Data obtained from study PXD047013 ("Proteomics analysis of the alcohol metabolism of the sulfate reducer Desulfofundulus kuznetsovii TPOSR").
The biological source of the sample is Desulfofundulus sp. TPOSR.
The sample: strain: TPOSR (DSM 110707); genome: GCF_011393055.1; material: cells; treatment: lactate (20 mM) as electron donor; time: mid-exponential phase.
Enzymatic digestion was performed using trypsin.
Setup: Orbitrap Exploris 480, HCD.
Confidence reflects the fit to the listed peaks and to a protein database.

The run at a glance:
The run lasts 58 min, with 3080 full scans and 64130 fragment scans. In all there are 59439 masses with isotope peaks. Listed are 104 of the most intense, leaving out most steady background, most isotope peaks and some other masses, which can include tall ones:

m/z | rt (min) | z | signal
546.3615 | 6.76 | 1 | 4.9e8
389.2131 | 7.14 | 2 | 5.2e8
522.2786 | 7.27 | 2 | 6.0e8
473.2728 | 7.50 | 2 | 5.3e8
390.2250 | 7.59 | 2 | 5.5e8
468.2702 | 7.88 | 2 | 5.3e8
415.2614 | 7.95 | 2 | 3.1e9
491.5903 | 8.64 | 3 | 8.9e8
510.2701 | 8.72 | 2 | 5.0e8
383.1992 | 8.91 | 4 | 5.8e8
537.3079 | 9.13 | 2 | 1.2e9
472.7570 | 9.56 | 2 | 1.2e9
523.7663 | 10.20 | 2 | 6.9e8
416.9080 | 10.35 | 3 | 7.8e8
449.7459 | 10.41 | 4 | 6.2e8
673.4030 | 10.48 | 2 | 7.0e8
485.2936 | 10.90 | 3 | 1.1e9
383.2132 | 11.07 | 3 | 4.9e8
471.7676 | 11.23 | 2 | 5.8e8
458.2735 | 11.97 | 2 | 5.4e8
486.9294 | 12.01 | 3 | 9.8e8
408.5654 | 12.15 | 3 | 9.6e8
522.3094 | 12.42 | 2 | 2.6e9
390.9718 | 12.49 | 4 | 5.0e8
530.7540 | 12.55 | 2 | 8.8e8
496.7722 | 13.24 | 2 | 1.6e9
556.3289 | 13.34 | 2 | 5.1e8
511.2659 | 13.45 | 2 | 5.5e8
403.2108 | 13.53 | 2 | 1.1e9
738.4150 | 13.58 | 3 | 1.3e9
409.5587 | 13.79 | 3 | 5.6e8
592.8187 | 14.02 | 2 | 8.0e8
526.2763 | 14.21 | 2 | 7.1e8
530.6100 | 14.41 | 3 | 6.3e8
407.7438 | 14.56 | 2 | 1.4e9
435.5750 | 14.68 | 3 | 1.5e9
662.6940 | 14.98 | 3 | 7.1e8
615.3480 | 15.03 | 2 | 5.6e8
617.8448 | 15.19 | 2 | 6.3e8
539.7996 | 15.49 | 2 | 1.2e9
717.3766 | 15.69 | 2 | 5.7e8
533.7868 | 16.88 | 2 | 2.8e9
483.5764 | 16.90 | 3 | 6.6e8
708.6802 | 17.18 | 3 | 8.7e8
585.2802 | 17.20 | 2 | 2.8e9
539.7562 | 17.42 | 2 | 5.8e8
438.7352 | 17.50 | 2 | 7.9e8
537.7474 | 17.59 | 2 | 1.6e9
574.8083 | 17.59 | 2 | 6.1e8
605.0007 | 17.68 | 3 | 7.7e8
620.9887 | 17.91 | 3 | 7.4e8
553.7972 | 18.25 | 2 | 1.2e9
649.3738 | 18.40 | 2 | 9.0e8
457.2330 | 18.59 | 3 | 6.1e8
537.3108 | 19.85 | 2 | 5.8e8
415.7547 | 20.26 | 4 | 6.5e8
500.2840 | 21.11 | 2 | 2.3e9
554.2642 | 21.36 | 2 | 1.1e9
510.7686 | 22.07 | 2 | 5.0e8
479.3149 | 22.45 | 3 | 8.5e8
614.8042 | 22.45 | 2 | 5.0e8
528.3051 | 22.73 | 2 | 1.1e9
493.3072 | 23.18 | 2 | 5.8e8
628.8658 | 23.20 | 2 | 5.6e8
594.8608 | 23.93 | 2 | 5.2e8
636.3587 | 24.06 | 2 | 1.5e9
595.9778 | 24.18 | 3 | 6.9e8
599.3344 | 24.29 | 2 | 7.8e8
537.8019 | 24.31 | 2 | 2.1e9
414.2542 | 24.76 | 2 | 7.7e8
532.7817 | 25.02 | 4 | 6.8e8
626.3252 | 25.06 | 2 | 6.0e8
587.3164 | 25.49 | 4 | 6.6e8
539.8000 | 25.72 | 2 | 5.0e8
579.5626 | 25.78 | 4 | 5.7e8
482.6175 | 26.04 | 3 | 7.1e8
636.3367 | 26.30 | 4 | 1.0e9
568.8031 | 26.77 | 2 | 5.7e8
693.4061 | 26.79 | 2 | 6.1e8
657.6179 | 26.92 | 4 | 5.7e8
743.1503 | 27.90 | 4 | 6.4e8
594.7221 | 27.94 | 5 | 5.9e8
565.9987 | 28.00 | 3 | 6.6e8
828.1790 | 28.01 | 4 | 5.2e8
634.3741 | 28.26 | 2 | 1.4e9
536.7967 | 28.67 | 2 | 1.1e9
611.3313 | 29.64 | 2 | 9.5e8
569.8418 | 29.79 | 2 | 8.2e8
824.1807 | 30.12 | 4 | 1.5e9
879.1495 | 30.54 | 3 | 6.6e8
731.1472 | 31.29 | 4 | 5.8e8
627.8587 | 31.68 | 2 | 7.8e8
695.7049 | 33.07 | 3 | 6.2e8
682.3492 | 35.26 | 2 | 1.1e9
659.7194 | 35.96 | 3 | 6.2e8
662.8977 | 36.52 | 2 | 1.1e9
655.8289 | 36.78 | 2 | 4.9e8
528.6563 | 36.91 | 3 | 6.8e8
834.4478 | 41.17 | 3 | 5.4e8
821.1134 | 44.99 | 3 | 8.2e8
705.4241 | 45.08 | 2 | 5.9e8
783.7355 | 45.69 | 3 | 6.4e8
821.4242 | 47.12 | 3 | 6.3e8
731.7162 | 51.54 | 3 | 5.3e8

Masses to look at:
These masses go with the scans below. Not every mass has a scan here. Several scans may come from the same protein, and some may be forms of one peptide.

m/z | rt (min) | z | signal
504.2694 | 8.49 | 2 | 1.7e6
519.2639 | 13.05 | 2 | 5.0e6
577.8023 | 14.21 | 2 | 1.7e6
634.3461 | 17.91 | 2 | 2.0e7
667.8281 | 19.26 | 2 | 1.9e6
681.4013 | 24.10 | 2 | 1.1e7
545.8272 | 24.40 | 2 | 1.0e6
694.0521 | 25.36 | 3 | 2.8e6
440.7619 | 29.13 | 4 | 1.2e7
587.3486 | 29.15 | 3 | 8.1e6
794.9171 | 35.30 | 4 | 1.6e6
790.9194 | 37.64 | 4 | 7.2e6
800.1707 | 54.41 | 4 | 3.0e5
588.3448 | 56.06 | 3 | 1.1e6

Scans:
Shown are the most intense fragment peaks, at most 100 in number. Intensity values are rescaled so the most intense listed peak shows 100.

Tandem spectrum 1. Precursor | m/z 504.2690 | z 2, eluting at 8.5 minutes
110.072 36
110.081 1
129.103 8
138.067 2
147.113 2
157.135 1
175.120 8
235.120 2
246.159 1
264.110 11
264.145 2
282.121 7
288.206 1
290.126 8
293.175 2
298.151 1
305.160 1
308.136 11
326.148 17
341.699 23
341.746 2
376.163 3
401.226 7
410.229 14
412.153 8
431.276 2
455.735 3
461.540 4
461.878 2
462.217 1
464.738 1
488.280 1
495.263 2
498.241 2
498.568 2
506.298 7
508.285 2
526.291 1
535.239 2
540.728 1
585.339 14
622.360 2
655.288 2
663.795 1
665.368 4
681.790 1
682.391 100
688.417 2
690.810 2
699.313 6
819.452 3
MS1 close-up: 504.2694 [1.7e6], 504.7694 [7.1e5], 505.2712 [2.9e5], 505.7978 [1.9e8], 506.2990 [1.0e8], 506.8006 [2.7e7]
Call: STHPPIAER
Posterior probability: 99%
Lower-ranked matches: none found
Source protein: Protease HtpX homolog (htpX, A0A1M6MHD0, Desulfofundulus thermosubterraneus)
Fragment matches: y1 (175.120), y4 (488.280), y5 (585.339), y5++ (293.175), y6 (682.391), y6++ (341.699), y7 (819.452), y7++ (410.229), b3 (326.148), y6-NH3 (665.368), y7-H2O++ (401.226), b3-H2O (308.136), a3 (298.151), precursor-H2O++ (495.263), internal HP (235.120), immonium H (110.072)

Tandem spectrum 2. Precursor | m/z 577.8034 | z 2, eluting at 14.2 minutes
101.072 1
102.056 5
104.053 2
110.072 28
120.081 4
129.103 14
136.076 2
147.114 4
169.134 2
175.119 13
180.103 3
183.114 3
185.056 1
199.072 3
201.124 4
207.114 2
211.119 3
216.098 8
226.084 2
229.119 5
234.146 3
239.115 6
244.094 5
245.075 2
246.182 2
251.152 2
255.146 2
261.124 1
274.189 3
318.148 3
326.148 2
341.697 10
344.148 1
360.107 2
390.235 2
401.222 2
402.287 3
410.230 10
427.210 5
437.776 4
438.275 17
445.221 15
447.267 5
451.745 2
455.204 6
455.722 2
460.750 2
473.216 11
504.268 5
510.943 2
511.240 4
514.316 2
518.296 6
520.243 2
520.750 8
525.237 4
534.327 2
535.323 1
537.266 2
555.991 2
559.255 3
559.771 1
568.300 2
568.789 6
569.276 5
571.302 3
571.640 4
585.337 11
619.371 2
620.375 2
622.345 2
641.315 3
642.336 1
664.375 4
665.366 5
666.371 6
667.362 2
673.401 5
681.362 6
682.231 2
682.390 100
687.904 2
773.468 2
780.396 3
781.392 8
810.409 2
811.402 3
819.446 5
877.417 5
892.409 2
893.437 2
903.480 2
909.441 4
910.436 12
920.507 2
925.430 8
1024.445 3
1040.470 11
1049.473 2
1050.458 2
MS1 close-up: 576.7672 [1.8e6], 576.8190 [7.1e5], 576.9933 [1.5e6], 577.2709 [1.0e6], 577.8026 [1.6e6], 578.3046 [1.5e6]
Compared with scan 1, this peptide measures about 147.07 Da heavier. Recurring here: scan 1's y1, y5, y6, y6++, y7 and y7++. Moved by the same mass: scan 1's b3 to 473.216 (b4 here).
Call: FSTHPPIAER
Posterior probability: 99%
Lower-ranked matches: none found
Source protein: Protease HtpX homolog (htpX, A0A1M6MHD0, Desulfofundulus thermosubterraneus)
Fragment matches: y1 (175.119), y5 (585.337), y6 (682.390), y6++ (341.697), y7 (819.446), y7++ (410.230), y8 (920.507), y8++ (460.750), y9++ (504.268), b4 (473.216), b7 (780.396), y5-NH3 (568.300), y6-H2O (664.375), y6-NH3 (665.366), y7-H2O++ (401.222), y8-NH3 (903.480), y8-H2O++ (451.745), b3-H2O (318.148), b4-H2O (455.204), a2 (207.114), a4 (445.221), precursor-H2O++ (568.789), internal TH-CO (211.119), internal TH (239.115), internal STH (326.148), immonium E (102.056), immonium H (110.072), immonium F (120.081)

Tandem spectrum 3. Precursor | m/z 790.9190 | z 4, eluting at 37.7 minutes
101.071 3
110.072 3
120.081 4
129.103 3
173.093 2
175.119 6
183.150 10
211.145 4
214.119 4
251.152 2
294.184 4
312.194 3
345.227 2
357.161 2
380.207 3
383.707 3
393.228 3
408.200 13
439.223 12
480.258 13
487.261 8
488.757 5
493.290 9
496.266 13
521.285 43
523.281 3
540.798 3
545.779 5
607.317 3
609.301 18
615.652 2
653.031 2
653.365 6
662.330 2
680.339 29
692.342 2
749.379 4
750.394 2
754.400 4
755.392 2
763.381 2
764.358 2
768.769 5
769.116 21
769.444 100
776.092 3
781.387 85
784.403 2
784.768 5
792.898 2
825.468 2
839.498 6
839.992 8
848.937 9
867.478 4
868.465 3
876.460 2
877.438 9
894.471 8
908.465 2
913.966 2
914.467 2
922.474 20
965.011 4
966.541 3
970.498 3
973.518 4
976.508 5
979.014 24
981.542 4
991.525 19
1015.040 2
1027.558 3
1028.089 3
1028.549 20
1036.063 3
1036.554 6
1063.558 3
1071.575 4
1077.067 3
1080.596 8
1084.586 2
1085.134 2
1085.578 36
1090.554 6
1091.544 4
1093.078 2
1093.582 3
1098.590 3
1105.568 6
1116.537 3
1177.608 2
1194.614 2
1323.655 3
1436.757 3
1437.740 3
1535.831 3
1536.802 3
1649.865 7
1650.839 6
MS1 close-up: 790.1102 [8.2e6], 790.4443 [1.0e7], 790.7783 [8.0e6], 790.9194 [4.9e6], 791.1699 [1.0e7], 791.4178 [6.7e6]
Call: AAQHIPMQVNPATSHLFIVNPLTAESFAR
Posterior probability: 99%
Lower-ranked matches: none found
Source protein: Protease HtpX homolog (htpX, A0A1M6MHD0, Desulfofundulus thermosubterraneus)
Fragment matches: y1 (175.119), y3 (393.228), y4 (480.258), y5 (609.301), y6 (680.339), y7 (781.387), y8 (894.471), y9 (991.525), y9++ (496.266), y10 (1105.568), y19++ (1036.063), y20++ (1093.078), b4 (408.200), b5 (521.285), b7 (749.379), b8 (877.438), b8++ (439.223), b9 (976.508), b9++ (488.757), b10 (1090.554), b10++ (545.779), b16++ (848.937), b17++ (922.474), b18++ (979.014), b19++ (1028.549), b20++ (1085.578), y6-H2O (662.330), y7-H2O (763.381), y7-NH3 (764.358), y8-H2O (876.460), y9-H2O (973.518), y9-H2O++ (487.261), y26-H2O++ (1436.757), y28-NH3++ (1536.802), b17-NH3++ (913.966), b18-NH3++ (970.498), a4 (380.207), a5 (493.290), internal AT (173.093), internal IP-CO (183.150), internal IP (211.145), internal VN (214.119), internal HI (251.152), internal PLT-H2O (294.184), internal PLT (312.194), internal PMQ (357.161), immonium Q (101.071), immonium H (110.072), immonium F (120.081), b17-NH3++ isotope (914.467), y20++ isotope (1093.582)

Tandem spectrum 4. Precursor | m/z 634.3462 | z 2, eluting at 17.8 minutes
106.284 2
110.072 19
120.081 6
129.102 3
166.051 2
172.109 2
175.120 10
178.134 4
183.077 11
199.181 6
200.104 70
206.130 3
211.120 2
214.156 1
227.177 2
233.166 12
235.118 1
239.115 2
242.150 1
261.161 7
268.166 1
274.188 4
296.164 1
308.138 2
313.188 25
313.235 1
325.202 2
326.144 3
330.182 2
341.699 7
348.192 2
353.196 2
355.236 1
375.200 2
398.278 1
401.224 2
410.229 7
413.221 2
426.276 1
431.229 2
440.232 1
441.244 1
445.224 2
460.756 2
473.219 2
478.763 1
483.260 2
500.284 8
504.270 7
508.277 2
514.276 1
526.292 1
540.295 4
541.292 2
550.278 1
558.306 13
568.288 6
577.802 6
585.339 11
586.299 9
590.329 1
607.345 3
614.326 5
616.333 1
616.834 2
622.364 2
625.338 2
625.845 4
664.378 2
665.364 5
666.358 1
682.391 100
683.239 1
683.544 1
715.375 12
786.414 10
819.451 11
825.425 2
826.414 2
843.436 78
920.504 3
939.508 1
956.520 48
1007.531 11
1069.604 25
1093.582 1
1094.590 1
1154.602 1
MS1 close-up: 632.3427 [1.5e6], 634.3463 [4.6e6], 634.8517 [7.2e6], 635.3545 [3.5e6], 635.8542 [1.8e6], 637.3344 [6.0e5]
Relative to scan 2, this peptide measures about 113.09 Da heavier. Recurring here: that scan's y5, y6, y6++, y7, y7++, y8, y8++ and y9++. Shifted by that mass: that scan's b4 to 586.299 (b5 here).
Call: LFSTHPPIAER
Posterior probability: 99%
Lower-ranked matches: none found
Source protein: Protease HtpX homolog (htpX, A0A1M6MHD0, Desulfofundulus thermosubterraneus)
Fragment matches: y1 (175.120), y3 (375.200), y5 (585.339), y6 (682.391), y6++ (341.699), y7 (819.451), y7++ (410.229), y8 (920.504), y8++ (460.756), y9 (1007.531), y9++ (504.270), y10 (1154.602), y10++ (577.802), b2 (261.161), b3 (348.192), b5 (586.299), b10 (1093.582), y6-H2O (664.378), y6-NH3 (665.364), y7-H2O++ (401.224), b3-H2O (330.182), b4-H2O (431.229), b5-H2O (568.288), a2 (233.166), a5 (558.306), precursor-H2O++ (625.338), internal STH-H2O (308.138), internal STH (326.144), internal FSTH (473.219), internal PPIAE (508.277), immonium H (110.072), immonium F (120.081), b10 isotope (1094.590)

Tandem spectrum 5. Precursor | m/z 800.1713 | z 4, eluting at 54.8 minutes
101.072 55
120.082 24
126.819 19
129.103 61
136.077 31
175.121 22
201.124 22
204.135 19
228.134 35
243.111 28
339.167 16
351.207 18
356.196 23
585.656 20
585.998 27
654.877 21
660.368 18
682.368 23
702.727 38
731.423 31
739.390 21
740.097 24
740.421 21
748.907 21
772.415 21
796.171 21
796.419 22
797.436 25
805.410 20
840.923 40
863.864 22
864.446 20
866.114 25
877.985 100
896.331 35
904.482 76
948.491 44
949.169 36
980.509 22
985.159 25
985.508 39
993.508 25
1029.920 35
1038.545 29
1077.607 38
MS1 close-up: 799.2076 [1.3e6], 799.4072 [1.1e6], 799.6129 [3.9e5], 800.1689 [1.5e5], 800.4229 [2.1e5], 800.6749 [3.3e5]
Call: no confident match

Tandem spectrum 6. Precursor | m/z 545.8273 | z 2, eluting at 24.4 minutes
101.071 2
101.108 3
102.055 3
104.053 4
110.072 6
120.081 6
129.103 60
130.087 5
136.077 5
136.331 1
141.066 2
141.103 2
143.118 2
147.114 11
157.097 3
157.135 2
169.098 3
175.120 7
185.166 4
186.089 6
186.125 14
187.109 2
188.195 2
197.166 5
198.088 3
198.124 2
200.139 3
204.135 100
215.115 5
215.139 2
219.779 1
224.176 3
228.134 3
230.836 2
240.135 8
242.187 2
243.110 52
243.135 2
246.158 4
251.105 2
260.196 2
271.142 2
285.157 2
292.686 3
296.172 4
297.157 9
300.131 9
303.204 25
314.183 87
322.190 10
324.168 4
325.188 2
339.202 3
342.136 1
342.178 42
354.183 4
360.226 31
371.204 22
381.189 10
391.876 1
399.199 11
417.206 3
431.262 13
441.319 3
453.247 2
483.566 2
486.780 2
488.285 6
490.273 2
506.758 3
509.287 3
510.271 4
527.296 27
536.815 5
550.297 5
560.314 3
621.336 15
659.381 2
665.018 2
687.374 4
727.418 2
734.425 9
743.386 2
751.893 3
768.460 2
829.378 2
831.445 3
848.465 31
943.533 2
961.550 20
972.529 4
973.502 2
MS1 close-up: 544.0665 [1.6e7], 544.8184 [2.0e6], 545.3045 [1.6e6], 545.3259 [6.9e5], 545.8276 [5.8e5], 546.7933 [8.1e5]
Call: KLNLAVEFR via the M+1 peak
Posterior probability: 99%
Lower-ranked matches: none found
Source protein: Ubiquinone/menaquinone biosynthesis C-methylase UbiE (SAMN02745219_02704, A0A1M6JTX8, Desulfofundulus thermosubterraneus)
Fragment matches: y1 (175.120), y2 (322.190), y4 (550.297), y5 (621.336), y6 (734.425), y7 (848.465), y8 (961.550), b2 (242.187), b7 (768.460), y7-NH3 (831.445), y8-H2O (943.533), b2-H2O (224.176), b3-NH3 (339.202), a1 (101.108), precursor-NH3++ (536.815), immonium E (102.055), immonium F (120.081)

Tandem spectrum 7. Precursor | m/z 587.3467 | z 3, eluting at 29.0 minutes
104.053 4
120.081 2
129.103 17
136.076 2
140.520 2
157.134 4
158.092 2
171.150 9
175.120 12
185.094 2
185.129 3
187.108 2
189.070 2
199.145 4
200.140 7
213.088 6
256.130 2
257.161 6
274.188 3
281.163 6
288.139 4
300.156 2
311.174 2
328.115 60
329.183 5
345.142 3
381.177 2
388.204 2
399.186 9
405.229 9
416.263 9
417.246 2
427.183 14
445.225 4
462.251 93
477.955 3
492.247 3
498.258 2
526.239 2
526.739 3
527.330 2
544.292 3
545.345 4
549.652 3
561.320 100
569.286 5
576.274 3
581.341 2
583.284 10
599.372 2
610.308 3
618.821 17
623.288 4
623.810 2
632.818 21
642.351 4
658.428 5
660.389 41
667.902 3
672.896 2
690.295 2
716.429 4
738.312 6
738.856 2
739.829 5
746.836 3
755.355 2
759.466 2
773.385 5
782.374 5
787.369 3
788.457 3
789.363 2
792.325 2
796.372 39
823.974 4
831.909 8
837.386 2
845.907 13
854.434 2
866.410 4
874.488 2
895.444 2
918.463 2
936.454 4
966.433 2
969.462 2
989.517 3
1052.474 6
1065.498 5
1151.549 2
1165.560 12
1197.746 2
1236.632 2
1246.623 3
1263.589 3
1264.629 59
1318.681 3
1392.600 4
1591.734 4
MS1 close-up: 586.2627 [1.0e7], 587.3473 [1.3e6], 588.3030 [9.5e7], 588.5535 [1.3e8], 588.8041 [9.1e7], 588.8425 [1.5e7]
Call: LAGSPHGLANALLKLER
Posterior probability: 90%
Lower-ranked matches: none found
Source protein: Protease HtpX homolog (htpX, A0A1M6MHD0, Desulfofundulus thermosubterraneus)
Fragment matches: y1 (175.120), y3 (417.246), y4 (545.345), y5 (658.428), y11 (1197.746), y11++ (599.372), y12++ (667.902), y13++ (716.429), y15++ (788.457), y16++ (823.974), y16+++ (549.652), b2 (185.129), b4 (329.183), b11 (989.517), y1-NH3 (158.092), y4-H2O (527.330), b4-H2O (311.174), a2 (157.134), precursor-H2O+++ (581.341)
Looks chimeric with: AKEYMDKGELVPDDVVVGMVR/4 at m/z 588.30, with b2 (200.140), y2 (274.188), y3 (405.229), y4 (462.251), b4 (492.247), y5 (561.320), b5 (623.288), y6 (660.389), b6 (738.312), b7 (866.410), y8 (874.488), b9 (1052.474), b10 (1165.560), b11 (1264.629), b14 (1591.734)

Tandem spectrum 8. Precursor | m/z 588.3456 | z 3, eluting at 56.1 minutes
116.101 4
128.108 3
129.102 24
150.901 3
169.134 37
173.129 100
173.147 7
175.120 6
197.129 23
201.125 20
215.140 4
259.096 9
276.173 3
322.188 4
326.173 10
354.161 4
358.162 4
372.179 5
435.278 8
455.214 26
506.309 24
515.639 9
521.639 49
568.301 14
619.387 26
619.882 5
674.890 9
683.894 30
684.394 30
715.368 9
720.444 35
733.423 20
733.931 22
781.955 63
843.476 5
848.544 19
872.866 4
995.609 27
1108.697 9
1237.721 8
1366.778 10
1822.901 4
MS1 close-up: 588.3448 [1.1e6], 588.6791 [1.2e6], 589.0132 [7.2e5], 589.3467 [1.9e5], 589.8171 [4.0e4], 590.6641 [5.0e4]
Call: SLPVEEIFKTLALFR
Posterior probability: 99%
Lower-ranked matches: none found
Source protein: Biotin synthase (bioB, A0A1M6BQX3, Desulfofundulus thermosubterraneus)
Fragment matches: y1 (175.120), y2 (322.188), y3 (435.278), y4 (506.309), y5 (619.387), y6 (720.444), y7 (848.544), y8 (995.609), y9 (1108.697), y10 (1237.721), y11 (1366.778), y11++ (683.894), y12++ (733.423), y13++ (781.955), y13+++ (521.639), b2 (201.125), y11-H2O++ (674.890), a2 (173.129), internal PV-CO (169.134), internal PV (197.129), internal TL (215.140), internal EE (259.096), internal FK (276.173), internal PVE (326.173), internal VEE (358.162), internal EEI (372.179), internal PVEE (455.214), internal PVEEI (568.301), internal PVEEIF (715.368), y11++ isotope (684.394), y12++ isotope (733.931)

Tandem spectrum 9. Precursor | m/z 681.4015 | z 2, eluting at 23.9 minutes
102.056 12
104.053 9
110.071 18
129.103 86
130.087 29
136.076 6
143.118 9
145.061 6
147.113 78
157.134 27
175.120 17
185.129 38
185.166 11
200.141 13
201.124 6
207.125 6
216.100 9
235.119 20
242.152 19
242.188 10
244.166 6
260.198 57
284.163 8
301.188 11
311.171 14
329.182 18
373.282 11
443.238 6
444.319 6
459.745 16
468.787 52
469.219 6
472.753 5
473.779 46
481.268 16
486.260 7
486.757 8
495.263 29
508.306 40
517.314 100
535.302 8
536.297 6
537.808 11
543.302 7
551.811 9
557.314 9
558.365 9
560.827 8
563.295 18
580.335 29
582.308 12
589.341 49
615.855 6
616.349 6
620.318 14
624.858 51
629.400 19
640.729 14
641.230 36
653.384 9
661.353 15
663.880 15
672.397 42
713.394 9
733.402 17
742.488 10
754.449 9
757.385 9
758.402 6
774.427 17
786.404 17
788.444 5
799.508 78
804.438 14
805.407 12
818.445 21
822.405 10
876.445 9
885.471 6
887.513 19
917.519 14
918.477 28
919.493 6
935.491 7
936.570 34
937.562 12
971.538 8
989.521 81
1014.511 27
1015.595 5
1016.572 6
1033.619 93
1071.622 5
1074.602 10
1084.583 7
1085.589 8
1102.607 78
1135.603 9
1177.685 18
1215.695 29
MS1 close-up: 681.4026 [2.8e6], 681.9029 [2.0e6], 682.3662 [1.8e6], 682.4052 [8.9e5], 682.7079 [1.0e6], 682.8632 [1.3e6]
Relative to scan 7, the neutral mass is about 398.23 Da lighter. Shared peaks include scan 7's b2, b4 and b11. Shifted by that mass, divided by the ion's charge: that scan's y4 to 147.113 (y1 here), y5 to 260.198 (y2 here), y11 to 799.508 (y8 here), y12++ to 468.787 (y9++ here), y13++ to 517.314 (y10++ here).
Call: LAGSPHGLANALLK
Posterior probability: 99%
Lower-ranked matches: none found
Source protein: Protease HtpX homolog (htpX, A0A1M6MHD0, Desulfofundulus thermosubterraneus)
Fragment matches: y1 (147.113), y2 (260.198), y3 (373.282), y4 (444.319), y5 (558.365), y6 (629.400), y7 (742.488), y8 (799.508), y9 (936.570), y9++ (468.787), y10 (1033.619), y10++ (517.314), y11++ (560.827), y12++ (589.341), y13++ (624.858), b2 (185.129), b3 (242.152), b4 (329.182), b6 (563.295), b7 (620.318), b8 (733.402), b9 (804.438), b10 (918.477), b10++ (459.745), b11 (989.521), b11++ (495.263), b12 (1102.607), b12++ (551.811), b13 (1215.695), y1-H2O (129.103), y1-NH3 (130.087), y2-H2O (242.188), y12-H2O++ (580.335), y13-H2O++ (615.855), y13-NH3++ (616.349), b4-H2O (311.171), b11-H2O++ (486.260), a2 (157.134), a4 (301.188), a6 (535.302), a12 (1074.602), precursor-H2O++ (672.397), internal GS (145.061), internal PH-CO (207.125), internal AGS (216.100), internal PH (235.119), immonium H (110.071), b11-H2O++ isotope (486.757)

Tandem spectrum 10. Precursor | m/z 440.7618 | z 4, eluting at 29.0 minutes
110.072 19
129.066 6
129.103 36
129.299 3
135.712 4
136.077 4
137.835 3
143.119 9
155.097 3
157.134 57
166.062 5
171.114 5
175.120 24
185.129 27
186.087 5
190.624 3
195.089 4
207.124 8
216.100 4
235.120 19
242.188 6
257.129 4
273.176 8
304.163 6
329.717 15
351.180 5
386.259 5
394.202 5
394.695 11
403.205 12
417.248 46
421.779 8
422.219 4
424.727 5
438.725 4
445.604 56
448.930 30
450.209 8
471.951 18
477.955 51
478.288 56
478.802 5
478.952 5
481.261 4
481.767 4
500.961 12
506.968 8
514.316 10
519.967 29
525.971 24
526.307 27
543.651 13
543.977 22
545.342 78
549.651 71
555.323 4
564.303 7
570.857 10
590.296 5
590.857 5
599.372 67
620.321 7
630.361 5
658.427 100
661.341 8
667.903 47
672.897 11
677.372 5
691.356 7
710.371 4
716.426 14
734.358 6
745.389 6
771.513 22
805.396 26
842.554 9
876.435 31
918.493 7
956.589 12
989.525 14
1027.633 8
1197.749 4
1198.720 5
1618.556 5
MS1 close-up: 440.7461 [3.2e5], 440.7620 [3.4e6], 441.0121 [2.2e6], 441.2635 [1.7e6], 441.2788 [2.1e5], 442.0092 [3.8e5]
Same neutral mass as scan 7, in a different charge state and at about the same time. The peaks in common include scan 7's y3, y4, y5, y11, y11++, y12++, y13++ and y16+++.
Call: LAGSPHGLANALLKLER
Posterior probability: 99%
Lower-ranked matches: none found
Source protein: Protease HtpX homolog (htpX, A0A1M6MHD0, Desulfofundulus thermosubterraneus)
Fragment matches: y1 (175.120), y2 (304.163), y3 (417.248), y4 (545.342), y4++ (273.176), y5 (658.427), y5++ (329.717), y6 (771.513), y6++ (386.259), y7 (842.554), y7++ (421.779), y8 (956.589), y8++ (478.802), y9 (1027.633), y9++ (514.316), y10++ (570.857), y11 (1197.749), y11++ (599.372), y12++ (667.903), y12+++ (445.604), y13++ (716.426), y13+++ (477.955), y14+++ (506.968), y15+++ (525.971), y16+++ (549.651), b2 (185.129), b7 (620.321), b10 (918.493), b11 (989.525), y11-NH3++ (590.857), a2 (157.134), internal AG (129.066), internal GL-CO (143.119), internal GL (171.114), internal AN (186.087), internal HG (195.089), internal PH-CO (207.124), internal AGS (216.100), internal PH (235.120), internal LK (242.188), immonium H (110.072), y13+++ isotope (478.288), y15+++ isotope (526.307)

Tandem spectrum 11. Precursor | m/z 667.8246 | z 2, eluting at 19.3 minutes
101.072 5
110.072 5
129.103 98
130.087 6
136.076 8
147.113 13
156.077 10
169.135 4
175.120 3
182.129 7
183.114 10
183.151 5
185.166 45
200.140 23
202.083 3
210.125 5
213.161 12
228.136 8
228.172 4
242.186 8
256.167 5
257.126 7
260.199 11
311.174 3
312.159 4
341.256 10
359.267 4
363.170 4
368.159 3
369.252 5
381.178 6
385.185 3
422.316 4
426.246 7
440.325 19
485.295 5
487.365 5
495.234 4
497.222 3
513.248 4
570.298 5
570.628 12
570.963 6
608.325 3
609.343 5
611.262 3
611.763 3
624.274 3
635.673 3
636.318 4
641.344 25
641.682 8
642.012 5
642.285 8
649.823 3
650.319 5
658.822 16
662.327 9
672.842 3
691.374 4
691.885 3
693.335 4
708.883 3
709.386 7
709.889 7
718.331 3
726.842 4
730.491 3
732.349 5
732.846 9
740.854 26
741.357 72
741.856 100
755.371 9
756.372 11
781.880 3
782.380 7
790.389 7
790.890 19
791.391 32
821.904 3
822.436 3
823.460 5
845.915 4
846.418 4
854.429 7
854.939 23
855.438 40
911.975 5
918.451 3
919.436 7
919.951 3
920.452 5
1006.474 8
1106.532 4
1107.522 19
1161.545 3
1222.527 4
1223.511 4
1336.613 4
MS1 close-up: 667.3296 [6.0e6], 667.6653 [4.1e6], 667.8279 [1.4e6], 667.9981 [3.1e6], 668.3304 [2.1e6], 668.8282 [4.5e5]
Call: QVTSYLEQQTH via the M+1 peak
Posterior probability: 90%
Lower-ranked matches: none found
Source protein: Uncharacterized conserved protein YutE, UPF0331/DUF86 family (SAMN02745219_02780, A0A1M6K3J1, Desulfofundulus thermosubterraneus)
Fragment matches: y1 (156.077), y2 (257.126), y3 (385.185), y4 (513.248), y5 (642.285), y6 (755.371), y7 (918.451), y9 (1106.532), b2 (228.136), y3-NH3 (368.159), y4-H2O (495.234), y5-H2O (624.274), b2-H2O (210.125), b3-H2O (311.174), b3-NH3 (312.159), b10-NH3 (1161.545), a1 (101.072), a2 (200.140), precursor-NH3++ (658.822), immonium H (110.072), immonium Y (136.076), y6 isotope (756.372)

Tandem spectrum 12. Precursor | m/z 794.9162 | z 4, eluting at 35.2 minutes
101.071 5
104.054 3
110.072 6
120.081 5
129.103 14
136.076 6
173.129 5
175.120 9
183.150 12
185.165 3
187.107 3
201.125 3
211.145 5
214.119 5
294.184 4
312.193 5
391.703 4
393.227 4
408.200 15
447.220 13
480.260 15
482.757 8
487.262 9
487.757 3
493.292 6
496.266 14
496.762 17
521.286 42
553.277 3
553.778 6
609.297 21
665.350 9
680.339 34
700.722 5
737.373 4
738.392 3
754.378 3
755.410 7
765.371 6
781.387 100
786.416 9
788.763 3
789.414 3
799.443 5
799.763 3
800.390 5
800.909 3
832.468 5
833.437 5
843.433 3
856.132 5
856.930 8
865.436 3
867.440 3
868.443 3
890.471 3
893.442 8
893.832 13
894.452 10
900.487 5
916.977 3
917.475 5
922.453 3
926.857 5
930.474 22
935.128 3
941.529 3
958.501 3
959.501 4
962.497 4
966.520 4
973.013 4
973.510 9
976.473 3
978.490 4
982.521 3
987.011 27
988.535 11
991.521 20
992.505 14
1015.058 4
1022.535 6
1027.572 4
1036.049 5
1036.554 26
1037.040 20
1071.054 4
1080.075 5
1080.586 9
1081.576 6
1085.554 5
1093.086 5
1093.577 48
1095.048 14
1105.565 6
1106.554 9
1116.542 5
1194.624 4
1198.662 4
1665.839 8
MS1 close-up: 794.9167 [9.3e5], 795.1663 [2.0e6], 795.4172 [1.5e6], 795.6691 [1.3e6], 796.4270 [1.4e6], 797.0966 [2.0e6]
Compared with scan 3, the neutral mass is about 15.99 Da heavier. Shared peaks include scan 3's y5, y6, y7, y9, y9++, y10, y19++ and y20++. Shifted by that mass, divided by the ion's charge: scan 3's b7 to 765.371, b8 to 893.442, b8++ to 447.220, b9 to 992.505, b9++ to 496.762.
Call: AAQHIPM[+15.9949]QVNPATSHLFIVNPLTAESFAR
Posterior probability: 99%
Lower-ranked matches: none found
Source protein: Protease HtpX homolog (htpX, A0A1M6MHD0, Desulfofundulus thermosubterraneus)
Fragment matches: y1 (175.120), y3 (393.227), y4 (480.260), y5 (609.297), y6 (680.339), y7 (781.387), y9 (991.521), y9++ (496.266), y10 (1105.565), y10++ (553.277), y19++ (1036.049), y20++ (1093.086), b4 (408.200), b5 (521.286), b7 (765.371), b8 (893.442), b8++ (447.220), b9 (992.505), b9++ (496.762), b10 (1106.554), b10++ (553.778), b15++ (800.390), b16++ (856.930), b17++ (930.474), b18++ (987.011), b19++ (1036.554), b20++ (1093.577), y9-H2O (973.510), y9-H2O++ (487.262), b9-H2O++ (487.757), b18-NH3++ (978.490), a5 (493.292), a8 (865.436), internal IP-CO (183.150), internal IP (211.145), internal VN (214.119), internal PLT-H2O (294.184), internal PLT (312.193), immonium Q (101.071), immonium M (104.054), immonium H (110.072), immonium F (120.081)

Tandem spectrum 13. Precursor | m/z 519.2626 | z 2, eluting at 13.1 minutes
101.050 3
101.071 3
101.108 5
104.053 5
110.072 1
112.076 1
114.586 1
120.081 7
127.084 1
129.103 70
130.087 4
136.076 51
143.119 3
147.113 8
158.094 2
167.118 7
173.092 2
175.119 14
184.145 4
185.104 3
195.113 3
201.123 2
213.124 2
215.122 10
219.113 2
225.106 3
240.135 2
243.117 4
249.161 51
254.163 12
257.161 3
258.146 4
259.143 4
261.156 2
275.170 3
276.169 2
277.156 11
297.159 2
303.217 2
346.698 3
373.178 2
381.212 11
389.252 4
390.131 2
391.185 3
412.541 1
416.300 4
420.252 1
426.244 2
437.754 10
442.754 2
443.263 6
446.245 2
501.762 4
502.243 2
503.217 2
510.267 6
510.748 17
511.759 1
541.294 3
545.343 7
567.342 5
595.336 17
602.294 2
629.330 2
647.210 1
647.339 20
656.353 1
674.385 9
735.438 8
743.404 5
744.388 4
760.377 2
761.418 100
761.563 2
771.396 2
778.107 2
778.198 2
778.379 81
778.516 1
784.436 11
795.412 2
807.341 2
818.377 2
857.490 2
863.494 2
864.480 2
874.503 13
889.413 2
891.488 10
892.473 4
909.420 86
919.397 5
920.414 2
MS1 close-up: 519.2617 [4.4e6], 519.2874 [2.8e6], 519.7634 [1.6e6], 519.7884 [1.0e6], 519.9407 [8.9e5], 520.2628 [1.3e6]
Call: KMMEEITR
Posterior probability: 99%
Lower-ranked matches: none found
Source protein: Outer membrane efflux protein (SAMN02745219_02158, A0A1M6HZX0, Desulfofundulus thermosubterraneus)
Fragment matches: y1 (175.119), y2 (276.169), y3 (389.252), y5 (647.339), y6 (778.379), y7 (909.420), b3 (391.185), y1-NH3 (158.094), y2-NH3 (259.143), y5-H2O (629.330), b2-NH3 (243.117), b3-H2O (373.178), a1 (101.108), precursor-NH3++ (510.748), internal MEEI (503.217), immonium M (104.053)
Looks chimeric with: YLSEEIKR/2 at m/z 519.29, with b2 (277.156), y2 (303.217), y3 (416.300), y4 (545.343), y5 (674.385), y6 (761.418), y7 (874.503)

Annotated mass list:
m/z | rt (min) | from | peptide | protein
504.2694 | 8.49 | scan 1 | STHPPIAER | htpX
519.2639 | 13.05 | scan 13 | KMMEEITR | Outer membrane efflux protein (A0A1M6HZX0)
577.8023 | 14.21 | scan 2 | FSTHPPIAER | htpX
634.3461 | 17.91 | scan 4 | LFSTHPPIAER | htpX
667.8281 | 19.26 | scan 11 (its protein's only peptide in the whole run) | QVTSYLEQQTH via the M+1 peak | Uncharacterized conserved protein YutE, UPF0331/DUF86 family (A0A1M6K3J1) (rests on one peptide)
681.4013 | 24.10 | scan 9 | LAGSPHGLANALLK | htpX
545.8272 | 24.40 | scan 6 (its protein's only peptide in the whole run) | KLNLAVEFR via the M+1 peak | Ubiquinone/menaquinone biosynthesis C-methylase UbiE (A0A1M6JTX8) (rests on one peptide)
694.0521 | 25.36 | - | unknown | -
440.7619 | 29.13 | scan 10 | LAGSPHGLANALLKLER | htpX
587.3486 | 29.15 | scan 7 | LAGSPHGLANALLKLER | htpX
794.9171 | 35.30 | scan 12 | AAQHIPM[+15.9949]QVNPATSHLFIVNPLTAESFAR | htpX
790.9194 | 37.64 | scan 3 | AAQHIPMQVNPATSHLFIVNPLTAESFAR | htpX
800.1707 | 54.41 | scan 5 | unknown | -
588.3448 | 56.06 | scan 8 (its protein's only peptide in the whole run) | SLPVEEIFKTLALFR | bioB (rests on one peptide)

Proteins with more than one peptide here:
- Scans 1, 2, 3, 4, 7, 9, 10 and 12: 6 peptides of Protease HtpX homolog (htpX, A0A1M6MHD0, Desulfofundulus thermosubterraneus). These scans cover residues 217-273 of its 281 residues.